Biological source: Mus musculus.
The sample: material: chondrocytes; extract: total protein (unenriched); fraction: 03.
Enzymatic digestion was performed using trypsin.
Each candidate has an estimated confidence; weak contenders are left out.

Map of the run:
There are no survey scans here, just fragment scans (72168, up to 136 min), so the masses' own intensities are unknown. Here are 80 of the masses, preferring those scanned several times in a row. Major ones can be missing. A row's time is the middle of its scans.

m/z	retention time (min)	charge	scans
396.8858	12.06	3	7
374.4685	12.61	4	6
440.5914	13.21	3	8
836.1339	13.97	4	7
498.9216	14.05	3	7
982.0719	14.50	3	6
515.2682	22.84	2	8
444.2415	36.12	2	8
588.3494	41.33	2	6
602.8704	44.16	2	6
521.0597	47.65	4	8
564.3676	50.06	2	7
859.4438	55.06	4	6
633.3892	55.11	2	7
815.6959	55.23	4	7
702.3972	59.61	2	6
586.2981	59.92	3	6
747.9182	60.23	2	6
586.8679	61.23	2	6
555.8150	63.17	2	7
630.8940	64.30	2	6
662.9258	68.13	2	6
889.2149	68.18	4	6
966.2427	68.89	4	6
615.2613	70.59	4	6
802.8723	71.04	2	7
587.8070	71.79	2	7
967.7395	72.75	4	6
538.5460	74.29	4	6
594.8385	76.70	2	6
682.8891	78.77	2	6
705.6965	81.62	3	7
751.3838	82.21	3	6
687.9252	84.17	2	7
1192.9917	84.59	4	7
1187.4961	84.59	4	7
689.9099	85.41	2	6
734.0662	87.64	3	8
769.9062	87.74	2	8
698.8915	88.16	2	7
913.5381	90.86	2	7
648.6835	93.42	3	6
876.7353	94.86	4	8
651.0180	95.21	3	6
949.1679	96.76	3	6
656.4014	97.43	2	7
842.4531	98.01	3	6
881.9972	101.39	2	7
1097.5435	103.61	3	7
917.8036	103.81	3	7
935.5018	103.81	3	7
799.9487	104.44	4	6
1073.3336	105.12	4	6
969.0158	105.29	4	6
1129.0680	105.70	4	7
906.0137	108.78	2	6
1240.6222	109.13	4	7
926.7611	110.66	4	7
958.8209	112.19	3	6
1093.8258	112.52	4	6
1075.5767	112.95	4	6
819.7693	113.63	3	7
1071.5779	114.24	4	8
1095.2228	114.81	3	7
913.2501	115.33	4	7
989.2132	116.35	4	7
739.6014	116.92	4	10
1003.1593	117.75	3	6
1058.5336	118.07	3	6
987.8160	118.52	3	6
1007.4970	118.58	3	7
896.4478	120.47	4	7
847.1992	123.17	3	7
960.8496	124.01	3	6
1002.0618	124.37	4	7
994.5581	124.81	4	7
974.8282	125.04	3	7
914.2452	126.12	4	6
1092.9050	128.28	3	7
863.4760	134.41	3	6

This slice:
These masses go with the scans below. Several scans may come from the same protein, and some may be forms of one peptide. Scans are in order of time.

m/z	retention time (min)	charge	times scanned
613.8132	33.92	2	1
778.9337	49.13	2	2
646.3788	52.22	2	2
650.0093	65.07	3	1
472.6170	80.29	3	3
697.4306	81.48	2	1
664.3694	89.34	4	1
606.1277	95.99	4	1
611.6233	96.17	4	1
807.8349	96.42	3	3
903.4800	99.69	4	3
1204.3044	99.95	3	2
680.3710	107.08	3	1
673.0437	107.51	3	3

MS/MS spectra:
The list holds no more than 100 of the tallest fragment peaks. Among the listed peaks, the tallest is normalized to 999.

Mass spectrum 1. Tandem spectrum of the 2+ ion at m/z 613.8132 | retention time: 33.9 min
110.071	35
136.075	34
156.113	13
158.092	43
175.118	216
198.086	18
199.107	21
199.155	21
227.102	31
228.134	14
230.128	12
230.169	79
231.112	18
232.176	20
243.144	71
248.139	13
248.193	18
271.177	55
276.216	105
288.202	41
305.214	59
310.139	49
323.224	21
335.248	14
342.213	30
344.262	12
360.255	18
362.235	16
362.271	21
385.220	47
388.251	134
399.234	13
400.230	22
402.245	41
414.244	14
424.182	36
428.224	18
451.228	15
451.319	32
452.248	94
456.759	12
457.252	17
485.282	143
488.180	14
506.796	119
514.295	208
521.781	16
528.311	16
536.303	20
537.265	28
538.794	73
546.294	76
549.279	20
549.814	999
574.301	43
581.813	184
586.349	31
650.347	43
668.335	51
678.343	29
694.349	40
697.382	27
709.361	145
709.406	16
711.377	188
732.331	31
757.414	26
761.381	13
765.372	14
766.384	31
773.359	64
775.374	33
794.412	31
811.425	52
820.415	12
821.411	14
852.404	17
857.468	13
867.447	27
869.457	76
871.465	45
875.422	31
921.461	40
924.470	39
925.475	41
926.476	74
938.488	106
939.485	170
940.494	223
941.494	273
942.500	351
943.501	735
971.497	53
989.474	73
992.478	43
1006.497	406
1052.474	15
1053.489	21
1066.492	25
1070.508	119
Hits:
1. (tmtpro)-M(ox)PEM(ox)NIR: fairly confident
From: AHNAK nucleoprotein (Ahnak, E9Q616)
Annotation:
158.092 → y1-17
175.118 → y1
271.177 → y2-17
288.202 → y2
305.214 → intact tag
385.220 → y3-17
402.245 → y3
452.248 → b1
485.282 → y4-64
549.279 → y4
581.813 → precursor-64^2
650.347 → a3
678.343 → b3
711.377 → y6-64
761.381 → b4-64
775.374 → y6
875.422 → b5-64

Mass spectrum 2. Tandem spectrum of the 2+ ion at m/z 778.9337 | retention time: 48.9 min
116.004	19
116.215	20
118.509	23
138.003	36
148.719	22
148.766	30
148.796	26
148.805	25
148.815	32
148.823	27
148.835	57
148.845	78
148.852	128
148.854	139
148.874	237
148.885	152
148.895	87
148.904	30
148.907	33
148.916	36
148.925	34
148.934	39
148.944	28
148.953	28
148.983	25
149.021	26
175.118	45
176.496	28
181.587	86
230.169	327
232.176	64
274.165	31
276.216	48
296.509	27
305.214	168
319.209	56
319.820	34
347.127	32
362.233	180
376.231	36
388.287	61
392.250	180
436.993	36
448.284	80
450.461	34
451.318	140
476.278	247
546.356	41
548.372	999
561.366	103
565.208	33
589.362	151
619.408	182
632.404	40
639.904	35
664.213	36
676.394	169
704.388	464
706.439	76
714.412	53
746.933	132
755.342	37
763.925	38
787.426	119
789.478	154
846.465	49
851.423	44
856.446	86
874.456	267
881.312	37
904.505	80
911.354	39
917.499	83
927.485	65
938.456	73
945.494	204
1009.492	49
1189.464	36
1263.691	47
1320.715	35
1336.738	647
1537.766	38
Hits:
1. (tmtpro)-GNLDM(ox)SAPK(tmtpro): confident
From: AHNAK nucleoprotein (Ahnak, E9Q616)
Annotation:
305.214 → intact tag
362.233 → b1
448.284 → a2
451.318 → y1
476.278 → b2
548.372 → y2
561.366 → a3
589.362 → b3
619.408 → y3
676.394 → a4
704.388 → b4
706.439 → y4
746.933 → precursor-64^2
787.426 → b5-64
789.478 → y5-64
851.423 → b5
874.456 → b6-64
904.505 → y6-64
938.456 → b6
945.494 → b7-64
1009.492 → b7

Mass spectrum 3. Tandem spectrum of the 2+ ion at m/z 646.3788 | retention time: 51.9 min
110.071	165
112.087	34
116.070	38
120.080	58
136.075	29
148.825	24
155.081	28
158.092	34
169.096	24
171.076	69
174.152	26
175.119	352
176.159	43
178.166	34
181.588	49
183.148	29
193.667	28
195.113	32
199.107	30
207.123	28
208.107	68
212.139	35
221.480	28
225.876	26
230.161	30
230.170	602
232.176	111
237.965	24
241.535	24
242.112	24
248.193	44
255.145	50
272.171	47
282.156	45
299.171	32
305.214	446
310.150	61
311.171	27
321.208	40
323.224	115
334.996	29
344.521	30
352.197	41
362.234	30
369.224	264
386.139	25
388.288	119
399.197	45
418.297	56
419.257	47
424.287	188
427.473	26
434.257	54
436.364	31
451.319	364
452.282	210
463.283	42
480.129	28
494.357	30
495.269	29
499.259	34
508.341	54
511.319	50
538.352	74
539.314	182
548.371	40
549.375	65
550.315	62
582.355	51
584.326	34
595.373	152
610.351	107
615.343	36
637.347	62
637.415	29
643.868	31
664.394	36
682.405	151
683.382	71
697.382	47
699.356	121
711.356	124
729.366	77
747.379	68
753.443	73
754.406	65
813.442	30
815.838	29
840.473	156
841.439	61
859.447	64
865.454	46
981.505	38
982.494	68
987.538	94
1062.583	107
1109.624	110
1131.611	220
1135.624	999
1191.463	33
Hits:
1. (tmtpro)-FSASGSK(tmtpro): confident
From: AHNAK nucleoprotein (Ahnak, E9Q616)
Annotation:
120.080 → F immonium
305.214 → intact tag
424.287 → a1
451.319 → y1
452.282 → b1
511.319 → a2
538.352 → y2
539.314 → b2
582.355 → a3
595.373 → y3
610.351 → b3
664.394 → y4-18
682.405 → y4
697.382 → b4
753.443 → y5
754.406 → b5
813.442 → a6
840.473 → y6
841.439 → b6

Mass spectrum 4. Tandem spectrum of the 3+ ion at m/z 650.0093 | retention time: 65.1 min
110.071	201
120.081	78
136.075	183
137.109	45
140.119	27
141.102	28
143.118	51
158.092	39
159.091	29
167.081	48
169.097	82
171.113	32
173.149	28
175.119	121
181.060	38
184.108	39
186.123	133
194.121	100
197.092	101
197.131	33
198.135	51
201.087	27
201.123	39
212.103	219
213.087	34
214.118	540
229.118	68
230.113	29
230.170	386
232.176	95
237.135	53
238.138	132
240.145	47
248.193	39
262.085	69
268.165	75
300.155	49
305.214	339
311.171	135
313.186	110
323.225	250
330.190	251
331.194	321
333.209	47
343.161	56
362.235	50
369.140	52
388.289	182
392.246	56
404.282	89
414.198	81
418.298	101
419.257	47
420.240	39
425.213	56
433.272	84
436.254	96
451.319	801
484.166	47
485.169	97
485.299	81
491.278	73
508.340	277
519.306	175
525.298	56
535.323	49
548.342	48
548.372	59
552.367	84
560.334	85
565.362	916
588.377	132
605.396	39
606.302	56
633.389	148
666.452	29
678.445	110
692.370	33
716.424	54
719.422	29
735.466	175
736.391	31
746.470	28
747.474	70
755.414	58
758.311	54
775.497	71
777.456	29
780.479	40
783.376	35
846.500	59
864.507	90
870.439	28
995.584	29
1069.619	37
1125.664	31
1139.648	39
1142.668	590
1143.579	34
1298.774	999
Hits:
1. VNVEAPNVNM(ox)EGLGGK(tmtpro): leaning
2. VNVEAP(ox)NVNMEGLGGK(tmtpro): doubtful
From: AHNAK nucleoprotein (Ahnak, E9Q616)
Annotation for the first candidate:
186.123 → a2
197.092 → b2-17
214.118 → b2
300.155 → int(VEA)
305.214 → intact tag
311.171 → int(PNV)
313.186 → b3
343.161 → int(NVE)
414.198 → int(NVEA)
425.213 → int(PNVN)
451.319 → y1
508.340 → y2
565.362 → y3
678.445 → y4
735.466 → y5
846.500 → y6-18
864.507 → y6

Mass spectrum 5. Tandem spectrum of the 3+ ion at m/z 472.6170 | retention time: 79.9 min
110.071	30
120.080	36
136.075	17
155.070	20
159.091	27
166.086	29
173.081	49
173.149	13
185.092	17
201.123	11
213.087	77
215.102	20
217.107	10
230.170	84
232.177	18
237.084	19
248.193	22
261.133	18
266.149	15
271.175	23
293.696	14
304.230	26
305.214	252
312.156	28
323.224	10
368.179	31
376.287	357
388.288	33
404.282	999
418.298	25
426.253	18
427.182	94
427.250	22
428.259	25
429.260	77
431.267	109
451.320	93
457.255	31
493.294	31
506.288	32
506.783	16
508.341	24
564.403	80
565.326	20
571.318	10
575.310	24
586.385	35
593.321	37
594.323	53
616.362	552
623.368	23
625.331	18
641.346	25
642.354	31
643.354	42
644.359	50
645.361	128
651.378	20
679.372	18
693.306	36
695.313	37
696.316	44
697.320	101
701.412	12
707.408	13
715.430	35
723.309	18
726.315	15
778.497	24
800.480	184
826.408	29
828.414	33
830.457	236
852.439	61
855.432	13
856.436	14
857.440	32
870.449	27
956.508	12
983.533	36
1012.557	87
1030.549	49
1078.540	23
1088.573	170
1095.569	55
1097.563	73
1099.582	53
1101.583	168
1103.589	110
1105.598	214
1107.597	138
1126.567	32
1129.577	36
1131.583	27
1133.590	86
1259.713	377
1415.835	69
Hits:
1. (tmtpro)-VPDVDIK(tmtpro), carrying a sodium ion in place of a proton (+21.982 Da) at an undetermined site: fairly confident
From: AHNAK nucleoprotein (Ahnak, E9Q616)
Annotation:
305.214 → intact tag
312.156 → int(PDV)
376.287 → a1
404.282 → b1
451.320 → y1
506.783 → y6^2
564.403 → y2
616.362 → b3
701.412 → y3
715.430 → b4
800.480 → y4
852.439 → b5
1012.557 → y6
1415.835 → precursor

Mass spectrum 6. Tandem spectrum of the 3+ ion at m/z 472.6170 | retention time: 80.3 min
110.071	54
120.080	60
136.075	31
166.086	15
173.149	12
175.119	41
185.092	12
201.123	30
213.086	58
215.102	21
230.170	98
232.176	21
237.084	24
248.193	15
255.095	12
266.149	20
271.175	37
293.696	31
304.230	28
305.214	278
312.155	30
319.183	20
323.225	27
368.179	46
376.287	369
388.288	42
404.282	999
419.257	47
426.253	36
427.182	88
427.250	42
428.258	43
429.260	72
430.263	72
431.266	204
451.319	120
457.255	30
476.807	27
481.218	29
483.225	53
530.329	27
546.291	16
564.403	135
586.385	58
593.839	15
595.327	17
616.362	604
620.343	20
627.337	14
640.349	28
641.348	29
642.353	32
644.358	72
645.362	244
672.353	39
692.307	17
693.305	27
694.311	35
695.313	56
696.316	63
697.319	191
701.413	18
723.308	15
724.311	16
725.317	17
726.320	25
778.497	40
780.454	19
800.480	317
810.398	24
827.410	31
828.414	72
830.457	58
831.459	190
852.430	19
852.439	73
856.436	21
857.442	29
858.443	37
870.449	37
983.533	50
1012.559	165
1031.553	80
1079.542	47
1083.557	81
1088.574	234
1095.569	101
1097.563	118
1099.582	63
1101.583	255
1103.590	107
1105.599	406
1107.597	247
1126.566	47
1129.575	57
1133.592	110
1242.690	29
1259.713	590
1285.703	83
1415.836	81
Same precursor as scan 5 and at about the same time. The peaks in common include scan 5's b1, b3, b5, y1, y2, y3, y4 and y6.
Hits:
1. (tmtpro)-VPDVDIK(tmtpro) and a sodium ion in place of a proton (+21.982 Da), position not fixed by the fragments: fairly confident
From: AHNAK nucleoprotein (Ahnak, E9Q616)
Annotation:
305.214 → intact tag
312.155 → int(PDV)
376.287 → a1
404.282 → b1
451.319 → y1
564.403 → y2
616.362 → b3
701.413 → y3
800.480 → y4
852.439 → b5
1012.559 → y6
1415.836 → precursor

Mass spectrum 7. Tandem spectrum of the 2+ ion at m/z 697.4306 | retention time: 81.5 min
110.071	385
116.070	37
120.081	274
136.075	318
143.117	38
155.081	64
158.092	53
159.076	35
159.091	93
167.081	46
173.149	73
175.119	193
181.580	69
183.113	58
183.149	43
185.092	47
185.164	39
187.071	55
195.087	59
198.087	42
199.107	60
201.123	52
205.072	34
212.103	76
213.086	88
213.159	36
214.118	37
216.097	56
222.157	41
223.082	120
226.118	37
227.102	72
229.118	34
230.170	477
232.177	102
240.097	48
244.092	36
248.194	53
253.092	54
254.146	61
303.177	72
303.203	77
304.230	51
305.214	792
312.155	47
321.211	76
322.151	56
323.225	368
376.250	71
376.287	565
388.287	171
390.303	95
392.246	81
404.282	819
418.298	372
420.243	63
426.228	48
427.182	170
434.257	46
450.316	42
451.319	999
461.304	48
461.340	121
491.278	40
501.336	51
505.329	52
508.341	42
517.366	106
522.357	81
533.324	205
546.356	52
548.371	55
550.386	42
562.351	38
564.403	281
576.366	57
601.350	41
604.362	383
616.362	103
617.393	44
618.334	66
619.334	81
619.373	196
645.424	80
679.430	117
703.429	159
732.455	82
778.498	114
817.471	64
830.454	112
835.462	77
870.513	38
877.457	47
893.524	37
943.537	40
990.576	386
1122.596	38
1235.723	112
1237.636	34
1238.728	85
Relative to scan 5, this peptide measures about 21.98 Da lighter. The peaks in common include that scan's b1, b3, y1 and y2. Moved by the same mass: scan 5's b5 to 830.454, y3 to 679.430, y4 to 778.498, y6 to 990.576.
Hits:
1. (tmtpro)-VPDVDIK(tmtpro): confident
From: AHNAK nucleoprotein (Ahnak, E9Q616)
Annotation:
305.214 → intact tag
312.155 → int(PDV)
376.287 → a1
404.282 → b1
427.182 → int(PDVD)
451.319 → y1
501.336 → b2
564.403 → y2
616.362 → b3
679.430 → y3
778.498 → y4
830.454 → b5
893.524 → y5
943.537 → b6
990.576 → y6

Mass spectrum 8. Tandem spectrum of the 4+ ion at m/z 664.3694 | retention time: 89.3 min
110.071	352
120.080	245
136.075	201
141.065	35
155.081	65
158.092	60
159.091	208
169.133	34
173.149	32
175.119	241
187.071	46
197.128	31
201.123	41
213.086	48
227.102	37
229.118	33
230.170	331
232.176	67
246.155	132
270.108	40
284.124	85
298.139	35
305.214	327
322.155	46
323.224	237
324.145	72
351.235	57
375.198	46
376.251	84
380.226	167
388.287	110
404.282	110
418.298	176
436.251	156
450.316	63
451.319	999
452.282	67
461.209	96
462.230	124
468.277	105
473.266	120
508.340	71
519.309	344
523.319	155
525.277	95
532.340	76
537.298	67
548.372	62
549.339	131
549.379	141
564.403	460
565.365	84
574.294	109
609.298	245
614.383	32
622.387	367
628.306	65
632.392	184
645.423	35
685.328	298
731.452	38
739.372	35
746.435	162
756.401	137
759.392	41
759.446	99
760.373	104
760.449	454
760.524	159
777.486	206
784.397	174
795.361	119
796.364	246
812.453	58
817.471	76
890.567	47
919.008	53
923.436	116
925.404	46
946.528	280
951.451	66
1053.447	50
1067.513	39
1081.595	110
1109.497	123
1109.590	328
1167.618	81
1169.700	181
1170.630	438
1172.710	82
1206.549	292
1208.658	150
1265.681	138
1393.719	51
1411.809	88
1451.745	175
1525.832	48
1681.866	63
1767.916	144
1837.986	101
Hits:
1. (tmtpro)-VDINAPDVDVRGPDWHLK(tmtpro): confident
From: AHNAK nucleoprotein (Ahnak, E9Q616)
Annotation:
110.071 → H immonium
159.091 → W immonium
270.108 → int(GPD)
284.124 → int(APD)
305.214 → intact tag
351.235 → y3^2
404.282 → b1
451.319 → y1
519.309 → b2
564.403 → y2
614.383 → b3-18
632.392 → b3
746.435 → b4
817.471 → b5
1411.809 → y9
1767.916 → b14
1837.986 → y13

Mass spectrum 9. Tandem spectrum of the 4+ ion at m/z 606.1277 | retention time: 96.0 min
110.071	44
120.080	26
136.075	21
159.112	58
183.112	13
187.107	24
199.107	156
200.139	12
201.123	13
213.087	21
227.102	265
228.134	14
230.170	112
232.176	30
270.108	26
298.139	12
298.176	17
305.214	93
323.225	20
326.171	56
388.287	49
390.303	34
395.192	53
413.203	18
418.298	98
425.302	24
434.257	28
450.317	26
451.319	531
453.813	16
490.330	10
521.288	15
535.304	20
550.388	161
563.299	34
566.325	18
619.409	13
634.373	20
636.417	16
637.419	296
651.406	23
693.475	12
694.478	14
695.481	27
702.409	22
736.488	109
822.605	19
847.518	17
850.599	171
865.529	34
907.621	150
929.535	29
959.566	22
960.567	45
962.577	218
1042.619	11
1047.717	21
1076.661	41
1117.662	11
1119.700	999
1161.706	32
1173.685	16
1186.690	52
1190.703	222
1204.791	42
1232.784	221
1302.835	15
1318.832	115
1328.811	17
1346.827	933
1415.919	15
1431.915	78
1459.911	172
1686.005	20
Hits:
1. (tmtpro)-LK(tmtpro)GPDINLPEVSVK(tmtpro): confident
From: AHNAK nucleoprotein (Ahnak, E9Q616)
Annotation:
159.112 → int(VS-28)
187.107 → int(VS)
199.107 → int(PE-28)
200.139 → int(IN-28)
213.087 → int(PD)
227.102 → int(PE)
228.134 → int(IN)
270.108 → int(GPD)
305.214 → intact tag
326.171 → int(PDI)
390.303 → a1
413.203 → int(PEVS)
418.298 → b1
451.319 → y1
490.330 → int(K(tmtpro)G)
550.388 → y2
619.409 → y3-18
637.419 → y3
702.409 → int(K(tmtpro)GPD)
736.488 → y4
822.605 → a2
847.518 → y5-18
850.599 → b2
865.529 → y5
907.621 → b3
962.577 → y6
1119.700 → b5
1204.791 → a6
1232.784 → b6
1318.832 → a7
1328.811 → b7-18
1346.827 → b7
1431.915 → a8
1459.911 → b8
1686.005 → b10

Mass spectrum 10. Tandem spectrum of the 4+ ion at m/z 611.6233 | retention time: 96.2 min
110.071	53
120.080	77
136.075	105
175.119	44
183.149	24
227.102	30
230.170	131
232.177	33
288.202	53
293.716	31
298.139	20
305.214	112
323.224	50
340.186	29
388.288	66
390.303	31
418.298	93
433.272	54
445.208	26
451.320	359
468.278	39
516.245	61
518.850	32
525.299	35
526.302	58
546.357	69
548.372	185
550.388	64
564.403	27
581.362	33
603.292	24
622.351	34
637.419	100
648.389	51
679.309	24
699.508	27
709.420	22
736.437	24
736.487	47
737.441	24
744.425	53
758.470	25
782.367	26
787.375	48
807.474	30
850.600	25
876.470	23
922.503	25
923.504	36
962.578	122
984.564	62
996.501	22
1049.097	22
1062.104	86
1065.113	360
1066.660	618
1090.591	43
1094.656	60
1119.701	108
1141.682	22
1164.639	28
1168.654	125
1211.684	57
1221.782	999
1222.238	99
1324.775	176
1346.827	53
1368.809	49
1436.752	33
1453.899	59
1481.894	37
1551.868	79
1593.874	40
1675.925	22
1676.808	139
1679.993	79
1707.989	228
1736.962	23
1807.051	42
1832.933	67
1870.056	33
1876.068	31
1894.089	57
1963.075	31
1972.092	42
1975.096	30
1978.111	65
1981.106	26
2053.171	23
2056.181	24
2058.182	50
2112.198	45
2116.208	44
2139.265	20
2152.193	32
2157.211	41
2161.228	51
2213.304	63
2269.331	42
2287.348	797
Hits: unassigned

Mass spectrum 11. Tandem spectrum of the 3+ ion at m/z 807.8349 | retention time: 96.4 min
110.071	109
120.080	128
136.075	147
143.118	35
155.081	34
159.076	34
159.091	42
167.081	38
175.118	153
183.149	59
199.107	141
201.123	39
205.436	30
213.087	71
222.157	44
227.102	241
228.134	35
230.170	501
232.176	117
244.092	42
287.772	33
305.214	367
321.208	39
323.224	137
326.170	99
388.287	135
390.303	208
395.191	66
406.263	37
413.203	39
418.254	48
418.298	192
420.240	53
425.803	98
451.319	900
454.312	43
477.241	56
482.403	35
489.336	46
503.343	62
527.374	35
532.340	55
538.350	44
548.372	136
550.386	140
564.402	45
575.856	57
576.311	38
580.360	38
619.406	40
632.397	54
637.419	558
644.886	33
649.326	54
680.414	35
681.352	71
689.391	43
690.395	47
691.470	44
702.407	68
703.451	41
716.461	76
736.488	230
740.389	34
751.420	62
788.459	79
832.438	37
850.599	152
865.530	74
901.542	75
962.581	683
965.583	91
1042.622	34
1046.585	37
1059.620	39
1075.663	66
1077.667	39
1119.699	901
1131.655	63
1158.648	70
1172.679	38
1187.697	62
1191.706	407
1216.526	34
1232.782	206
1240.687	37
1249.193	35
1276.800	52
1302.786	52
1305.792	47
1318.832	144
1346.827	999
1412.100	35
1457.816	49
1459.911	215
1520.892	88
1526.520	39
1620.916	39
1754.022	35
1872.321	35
Same neutral mass as scan 9, at another charge and at about the same time. Recurring here: that scan's b7, b8, y1, y2, y3, y4, y5 and y6.
Hits:
1. (tmtpro)-LK(tmtpro)GPDINLPEVSVK(tmtpro): confident
From: AHNAK nucleoprotein (Ahnak, E9Q616)
Annotation:
155.081 → int(GP)
199.107 → int(PE-28)
213.087 → int(PD)
227.102 → int(PE)
228.134 → int(IN)
305.214 → intact tag
326.170 → int(PDI)
390.303 → a1
413.203 → int(PEVS)
418.298 → b1
425.803 → b2^2
451.319 → y1
454.312 → b3^2
550.386 → y2
619.406 → y3-18
637.419 → y3
702.407 → int(K(tmtpro)GPD)
736.488 → y4
850.599 → b2
865.530 → y5
962.581 → y6
1075.663 → y7
1119.699 → b5
1172.679 → y8-17
1232.782 → b6
1302.786 → y9
1318.832 → a7
1346.827 → b7
1459.911 → b8

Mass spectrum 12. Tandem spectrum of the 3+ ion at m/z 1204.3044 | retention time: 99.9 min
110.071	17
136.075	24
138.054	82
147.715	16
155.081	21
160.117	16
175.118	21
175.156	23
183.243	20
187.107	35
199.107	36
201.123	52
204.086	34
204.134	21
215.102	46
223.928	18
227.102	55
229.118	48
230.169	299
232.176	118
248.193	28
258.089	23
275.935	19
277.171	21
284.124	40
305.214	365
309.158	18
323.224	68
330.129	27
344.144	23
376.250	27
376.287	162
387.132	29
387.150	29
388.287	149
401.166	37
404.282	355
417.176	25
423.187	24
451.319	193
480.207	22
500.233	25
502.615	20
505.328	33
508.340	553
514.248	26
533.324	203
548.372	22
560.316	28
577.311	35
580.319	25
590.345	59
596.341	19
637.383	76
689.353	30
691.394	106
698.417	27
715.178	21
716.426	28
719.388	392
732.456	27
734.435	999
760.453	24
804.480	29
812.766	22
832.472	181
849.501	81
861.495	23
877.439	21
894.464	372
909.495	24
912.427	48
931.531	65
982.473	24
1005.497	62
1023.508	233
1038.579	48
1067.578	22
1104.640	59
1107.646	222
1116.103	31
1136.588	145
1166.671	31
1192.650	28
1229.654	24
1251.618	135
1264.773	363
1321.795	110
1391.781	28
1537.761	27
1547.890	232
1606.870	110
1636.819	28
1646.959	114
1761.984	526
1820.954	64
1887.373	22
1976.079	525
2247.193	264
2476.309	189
Hits:
1. (tmtpro)-VEGELK(tmtpro)GPEVDVDVGDIDIEC(cam)PEGK(tmtpro): confident
From: AHNAK nucleoprotein (Ahnak, E9Q616)
Annotation:
155.081 → int(GP)
187.107 → int(VD-28)
199.107 → int(PE-28)
201.123 → int(EV-28)
215.102 → int(VD)
227.102 → int(PE)
229.118 → int(EV)
258.089 → int(C(cam)P)
284.124 → int(GPE)
305.214 → intact tag
330.129 → int(DVD)
344.144 → int(EVD)
376.287 → a1
387.132 → int(EC(cam)P)
387.150 → int(DVGD)
401.166 → int(GDID)
404.282 → b1
451.319 → y1
505.328 → a2
508.340 → y2
533.324 → b2
590.345 → b3
637.383 → y3
691.394 → a4
716.426 → y4-18
719.388 → b4
732.456 → int(GELK(tmtpro))
734.435 → y4
804.480 → a5
832.472 → b5
877.439 → y5-17
894.464 → y5
1005.497 → y6-18
1023.508 → y6
1136.588 → y7
1229.654 → b18-17^2
1251.618 → y8
1264.773 → b6
1321.795 → b7
1547.890 → b9
1646.959 → b10
1761.984 → b11
1976.079 → b13
2247.193 → b16

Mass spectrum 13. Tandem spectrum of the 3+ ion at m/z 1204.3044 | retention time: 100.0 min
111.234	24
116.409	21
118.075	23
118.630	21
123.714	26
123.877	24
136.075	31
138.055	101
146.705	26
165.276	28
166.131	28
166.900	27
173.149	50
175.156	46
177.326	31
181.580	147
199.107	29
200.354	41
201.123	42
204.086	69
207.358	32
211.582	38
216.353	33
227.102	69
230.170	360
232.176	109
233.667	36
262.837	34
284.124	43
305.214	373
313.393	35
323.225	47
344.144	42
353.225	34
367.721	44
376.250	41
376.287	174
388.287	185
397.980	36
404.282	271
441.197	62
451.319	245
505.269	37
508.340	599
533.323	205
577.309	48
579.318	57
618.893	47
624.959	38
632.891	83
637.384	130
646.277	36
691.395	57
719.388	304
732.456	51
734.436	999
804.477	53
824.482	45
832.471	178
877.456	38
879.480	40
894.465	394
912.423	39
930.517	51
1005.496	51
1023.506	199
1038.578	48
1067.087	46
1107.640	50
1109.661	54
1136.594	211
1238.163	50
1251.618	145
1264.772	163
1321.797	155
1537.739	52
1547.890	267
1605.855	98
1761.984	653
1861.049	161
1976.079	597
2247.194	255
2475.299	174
Same precursor as scan 12 and at about the same time. Recurring here: that scan's y1, y2, y3, y4, y5, y6, y7 and y8.
Hits:
1. (tmtpro)-VEGELK(tmtpro)GPEVDVDVGDIDIEC(cam)PEGK(tmtpro): confident
From: AHNAK nucleoprotein (Ahnak, E9Q616)
Annotation:
199.107 → int(PE-28)
227.102 → int(PE)
284.124 → int(GPE)
305.214 → intact tag
344.144 → int(EVD)
367.721 → y4^2
376.287 → a1
404.282 → b1
441.197 → int(PEVD)
451.319 → y1
508.340 → y2
533.323 → b2
632.891 → b6^2
637.384 → y3
691.395 → a4
719.388 → b4
732.456 → int(GELK(tmtpro))
734.436 → y4
804.477 → a5
832.471 → b5
894.465 → y5
1005.496 → y6-18
1023.506 → y6
1136.594 → y7
1238.163 → b18^2
1251.618 → y8
1264.772 → b6
1321.797 → b7
1547.890 → b9
1761.984 → b11
1861.049 → b12
1976.079 → b13
2247.194 → b16
2475.299 → b18

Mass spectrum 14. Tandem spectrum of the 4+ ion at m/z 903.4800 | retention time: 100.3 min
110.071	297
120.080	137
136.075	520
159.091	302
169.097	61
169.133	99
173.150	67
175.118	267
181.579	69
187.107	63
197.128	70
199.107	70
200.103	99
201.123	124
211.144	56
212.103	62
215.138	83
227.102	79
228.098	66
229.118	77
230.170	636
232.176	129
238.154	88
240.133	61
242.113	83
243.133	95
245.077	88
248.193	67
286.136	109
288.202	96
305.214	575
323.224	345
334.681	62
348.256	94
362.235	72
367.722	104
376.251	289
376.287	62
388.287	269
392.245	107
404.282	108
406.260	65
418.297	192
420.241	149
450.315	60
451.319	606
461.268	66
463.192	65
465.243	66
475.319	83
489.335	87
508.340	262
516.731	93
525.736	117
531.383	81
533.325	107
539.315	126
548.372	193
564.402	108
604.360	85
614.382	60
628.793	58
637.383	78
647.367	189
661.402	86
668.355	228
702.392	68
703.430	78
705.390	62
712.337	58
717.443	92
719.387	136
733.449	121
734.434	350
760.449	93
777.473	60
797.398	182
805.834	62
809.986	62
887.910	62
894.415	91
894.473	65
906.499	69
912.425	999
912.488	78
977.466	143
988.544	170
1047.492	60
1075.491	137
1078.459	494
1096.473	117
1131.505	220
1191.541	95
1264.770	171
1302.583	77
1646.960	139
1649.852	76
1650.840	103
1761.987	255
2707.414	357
Same neutral mass as scan 12, at another charge and at about the same time. Recurring here: that scan's b6, b10, b11, y1, y2, y3, y4 and y5.
Hits:
1. (tmtpro)-VEGELK(tmtpro)GPEVDVDVGDIDIEC(cam)PEGK(tmtpro): confident
From: AHNAK nucleoprotein (Ahnak, E9Q616)
Annotation:
305.214 → intact tag
367.722 → y4^2
376.287 → a1
404.282 → b1
451.319 → y1
508.340 → y2
533.325 → b2
637.383 → y3
661.402 → b7^2
719.387 → b4
734.434 → y4
894.473 → y5
988.544 → b13^2
1264.770 → b6
1646.960 → b10
1761.987 → b11

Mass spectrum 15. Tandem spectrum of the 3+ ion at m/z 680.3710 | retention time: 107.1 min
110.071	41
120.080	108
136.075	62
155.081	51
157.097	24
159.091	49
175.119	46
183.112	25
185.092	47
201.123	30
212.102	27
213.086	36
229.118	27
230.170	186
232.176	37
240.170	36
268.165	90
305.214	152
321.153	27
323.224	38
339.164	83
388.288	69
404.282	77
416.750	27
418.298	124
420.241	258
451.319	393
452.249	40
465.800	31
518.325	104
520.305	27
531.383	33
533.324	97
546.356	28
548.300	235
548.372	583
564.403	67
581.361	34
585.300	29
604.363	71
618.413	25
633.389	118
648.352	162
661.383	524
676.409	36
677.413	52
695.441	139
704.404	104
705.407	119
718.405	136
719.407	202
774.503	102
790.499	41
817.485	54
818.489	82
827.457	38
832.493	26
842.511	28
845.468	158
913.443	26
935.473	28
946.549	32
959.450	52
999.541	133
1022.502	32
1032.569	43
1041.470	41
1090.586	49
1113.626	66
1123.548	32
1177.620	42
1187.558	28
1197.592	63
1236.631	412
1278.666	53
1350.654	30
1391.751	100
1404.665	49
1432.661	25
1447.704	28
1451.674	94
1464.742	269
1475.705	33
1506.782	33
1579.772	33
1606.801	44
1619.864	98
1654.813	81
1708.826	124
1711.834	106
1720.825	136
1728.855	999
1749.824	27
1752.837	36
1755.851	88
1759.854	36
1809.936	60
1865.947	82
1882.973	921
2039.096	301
Hits:
1. (tmtpro)-DIDITSPEFMIK(tmtpro) and a sodium ion in place of a proton (+21.982 Da), position not fixed by the fragments: fairly confident
From: AHNAK nucleoprotein (Ahnak, E9Q616)
Annotation:
120.080 → F immonium
305.214 → intact tag
420.241 → b1
451.319 → y1
533.324 → b2
564.403 → y2
648.352 → b3
695.441 → y3
842.511 → y4
1090.586 → y6
1177.620 → y7
1197.592 → b8
1278.666 → y8
1391.751 → y9
1447.704 → a10
1475.705 → b10
1506.782 → y10
1619.864 → y11
2039.096 → precursor

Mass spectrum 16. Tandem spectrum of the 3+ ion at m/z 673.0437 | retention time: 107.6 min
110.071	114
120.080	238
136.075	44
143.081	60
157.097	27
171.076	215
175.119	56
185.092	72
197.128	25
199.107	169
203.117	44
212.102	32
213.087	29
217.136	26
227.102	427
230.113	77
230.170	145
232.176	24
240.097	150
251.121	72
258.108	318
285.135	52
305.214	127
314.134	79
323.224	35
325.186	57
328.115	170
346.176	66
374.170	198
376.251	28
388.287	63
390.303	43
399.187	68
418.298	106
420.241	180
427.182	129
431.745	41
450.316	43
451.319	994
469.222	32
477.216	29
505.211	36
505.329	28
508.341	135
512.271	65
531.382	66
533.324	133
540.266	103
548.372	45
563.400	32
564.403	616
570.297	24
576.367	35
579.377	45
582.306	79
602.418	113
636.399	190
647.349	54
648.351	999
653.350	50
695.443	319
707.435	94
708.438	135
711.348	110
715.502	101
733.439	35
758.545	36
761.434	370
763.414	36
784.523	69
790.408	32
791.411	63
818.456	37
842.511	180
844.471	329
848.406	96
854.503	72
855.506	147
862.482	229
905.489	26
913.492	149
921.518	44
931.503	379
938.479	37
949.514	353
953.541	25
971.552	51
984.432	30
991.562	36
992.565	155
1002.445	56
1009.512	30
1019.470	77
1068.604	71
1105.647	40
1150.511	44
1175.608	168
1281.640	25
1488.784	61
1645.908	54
Against scan 15, the neutral mass is about 21.98 Da lighter. Recurring here: that scan's b1, b2, b3, y1, y2, y3 and y4. Shifted by that mass: scan 15's b8 to 1175.608, y6 to 1068.604.
Hits:
1. (tmtpro)-DIDITSPEFMIK(tmtpro): confident
From: AHNAK nucleoprotein (Ahnak, E9Q616)
Annotation:
120.080 → F immonium
157.097 → int(SP-28)
185.092 → int(SP)
199.107 → int(PE-28)
227.102 → int(PE)
305.214 → intact tag
314.134 → int(SPE)
374.170 → int(PEF)
420.241 → b1
451.319 → y1
505.211 → int(PEFM)
505.329 → a2
533.324 → b2
564.403 → y2
648.351 → b3
695.443 → y3
733.439 → a4
761.434 → b4
842.511 → y4
844.471 → b5-18
862.482 → b5
921.518 → a6
931.503 → b6-18
949.514 → b6
953.541 → y5-18
971.552 → y5
1068.604 → y6
1175.608 → b8

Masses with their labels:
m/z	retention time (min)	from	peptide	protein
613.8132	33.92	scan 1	(tmtpro)-M(ox)PEM(ox)NIR	Ahnak
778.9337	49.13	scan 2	(tmtpro)-GNLDM(ox)SAPK(tmtpro)	Ahnak
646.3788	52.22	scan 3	(tmtpro)-FSASGSK(tmtpro)	Ahnak
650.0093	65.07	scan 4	VNVEAPNVNM(ox)EGLGGK(tmtpro) (site uncertain)	Ahnak
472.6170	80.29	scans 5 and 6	(tmtpro)-VPDVDIK(tmtpro) plus a sodium ion in place of a proton (+21.982 Da), site not determined	Ahnak
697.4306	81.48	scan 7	(tmtpro)-VPDVDIK(tmtpro)	Ahnak
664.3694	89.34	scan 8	(tmtpro)-VDINAPDVDVRGPDWHLK(tmtpro)	Ahnak
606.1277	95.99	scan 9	(tmtpro)-LK(tmtpro)GPDINLPEVSVK(tmtpro)	Ahnak
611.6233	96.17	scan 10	unlabelled	-
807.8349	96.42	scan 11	(tmtpro)-LK(tmtpro)GPDINLPEVSVK(tmtpro)	Ahnak
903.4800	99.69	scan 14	(tmtpro)-VEGELK(tmtpro)GPEVDVDVGDIDIEC(cam)PEGK(tmtpro)	Ahnak
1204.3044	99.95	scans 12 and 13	(tmtpro)-VEGELK(tmtpro)GPEVDVDVGDIDIEC(cam)PEGK(tmtpro)	Ahnak
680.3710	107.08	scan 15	(tmtpro)-DIDITSPEFMIK(tmtpro) with a sodium ion in place of a proton (+21.982 Da); the site is not settled	Ahnak
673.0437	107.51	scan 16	(tmtpro)-DIDITSPEFMIK(tmtpro)	Ahnak

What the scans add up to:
- Scans 1, 2, 3, 4, 5, 6, 7, 8, 9, 11, 12, 13, 14, 15 and 16: 9 peptides of AHNAK nucleoprotein (Ahnak, E9Q616). These scans cover residues 173-184, 445-451, 665-694, 807-813, 1082-1090, 1225-1231, 1723-1747 and 1806-1823 of its 5656 residues.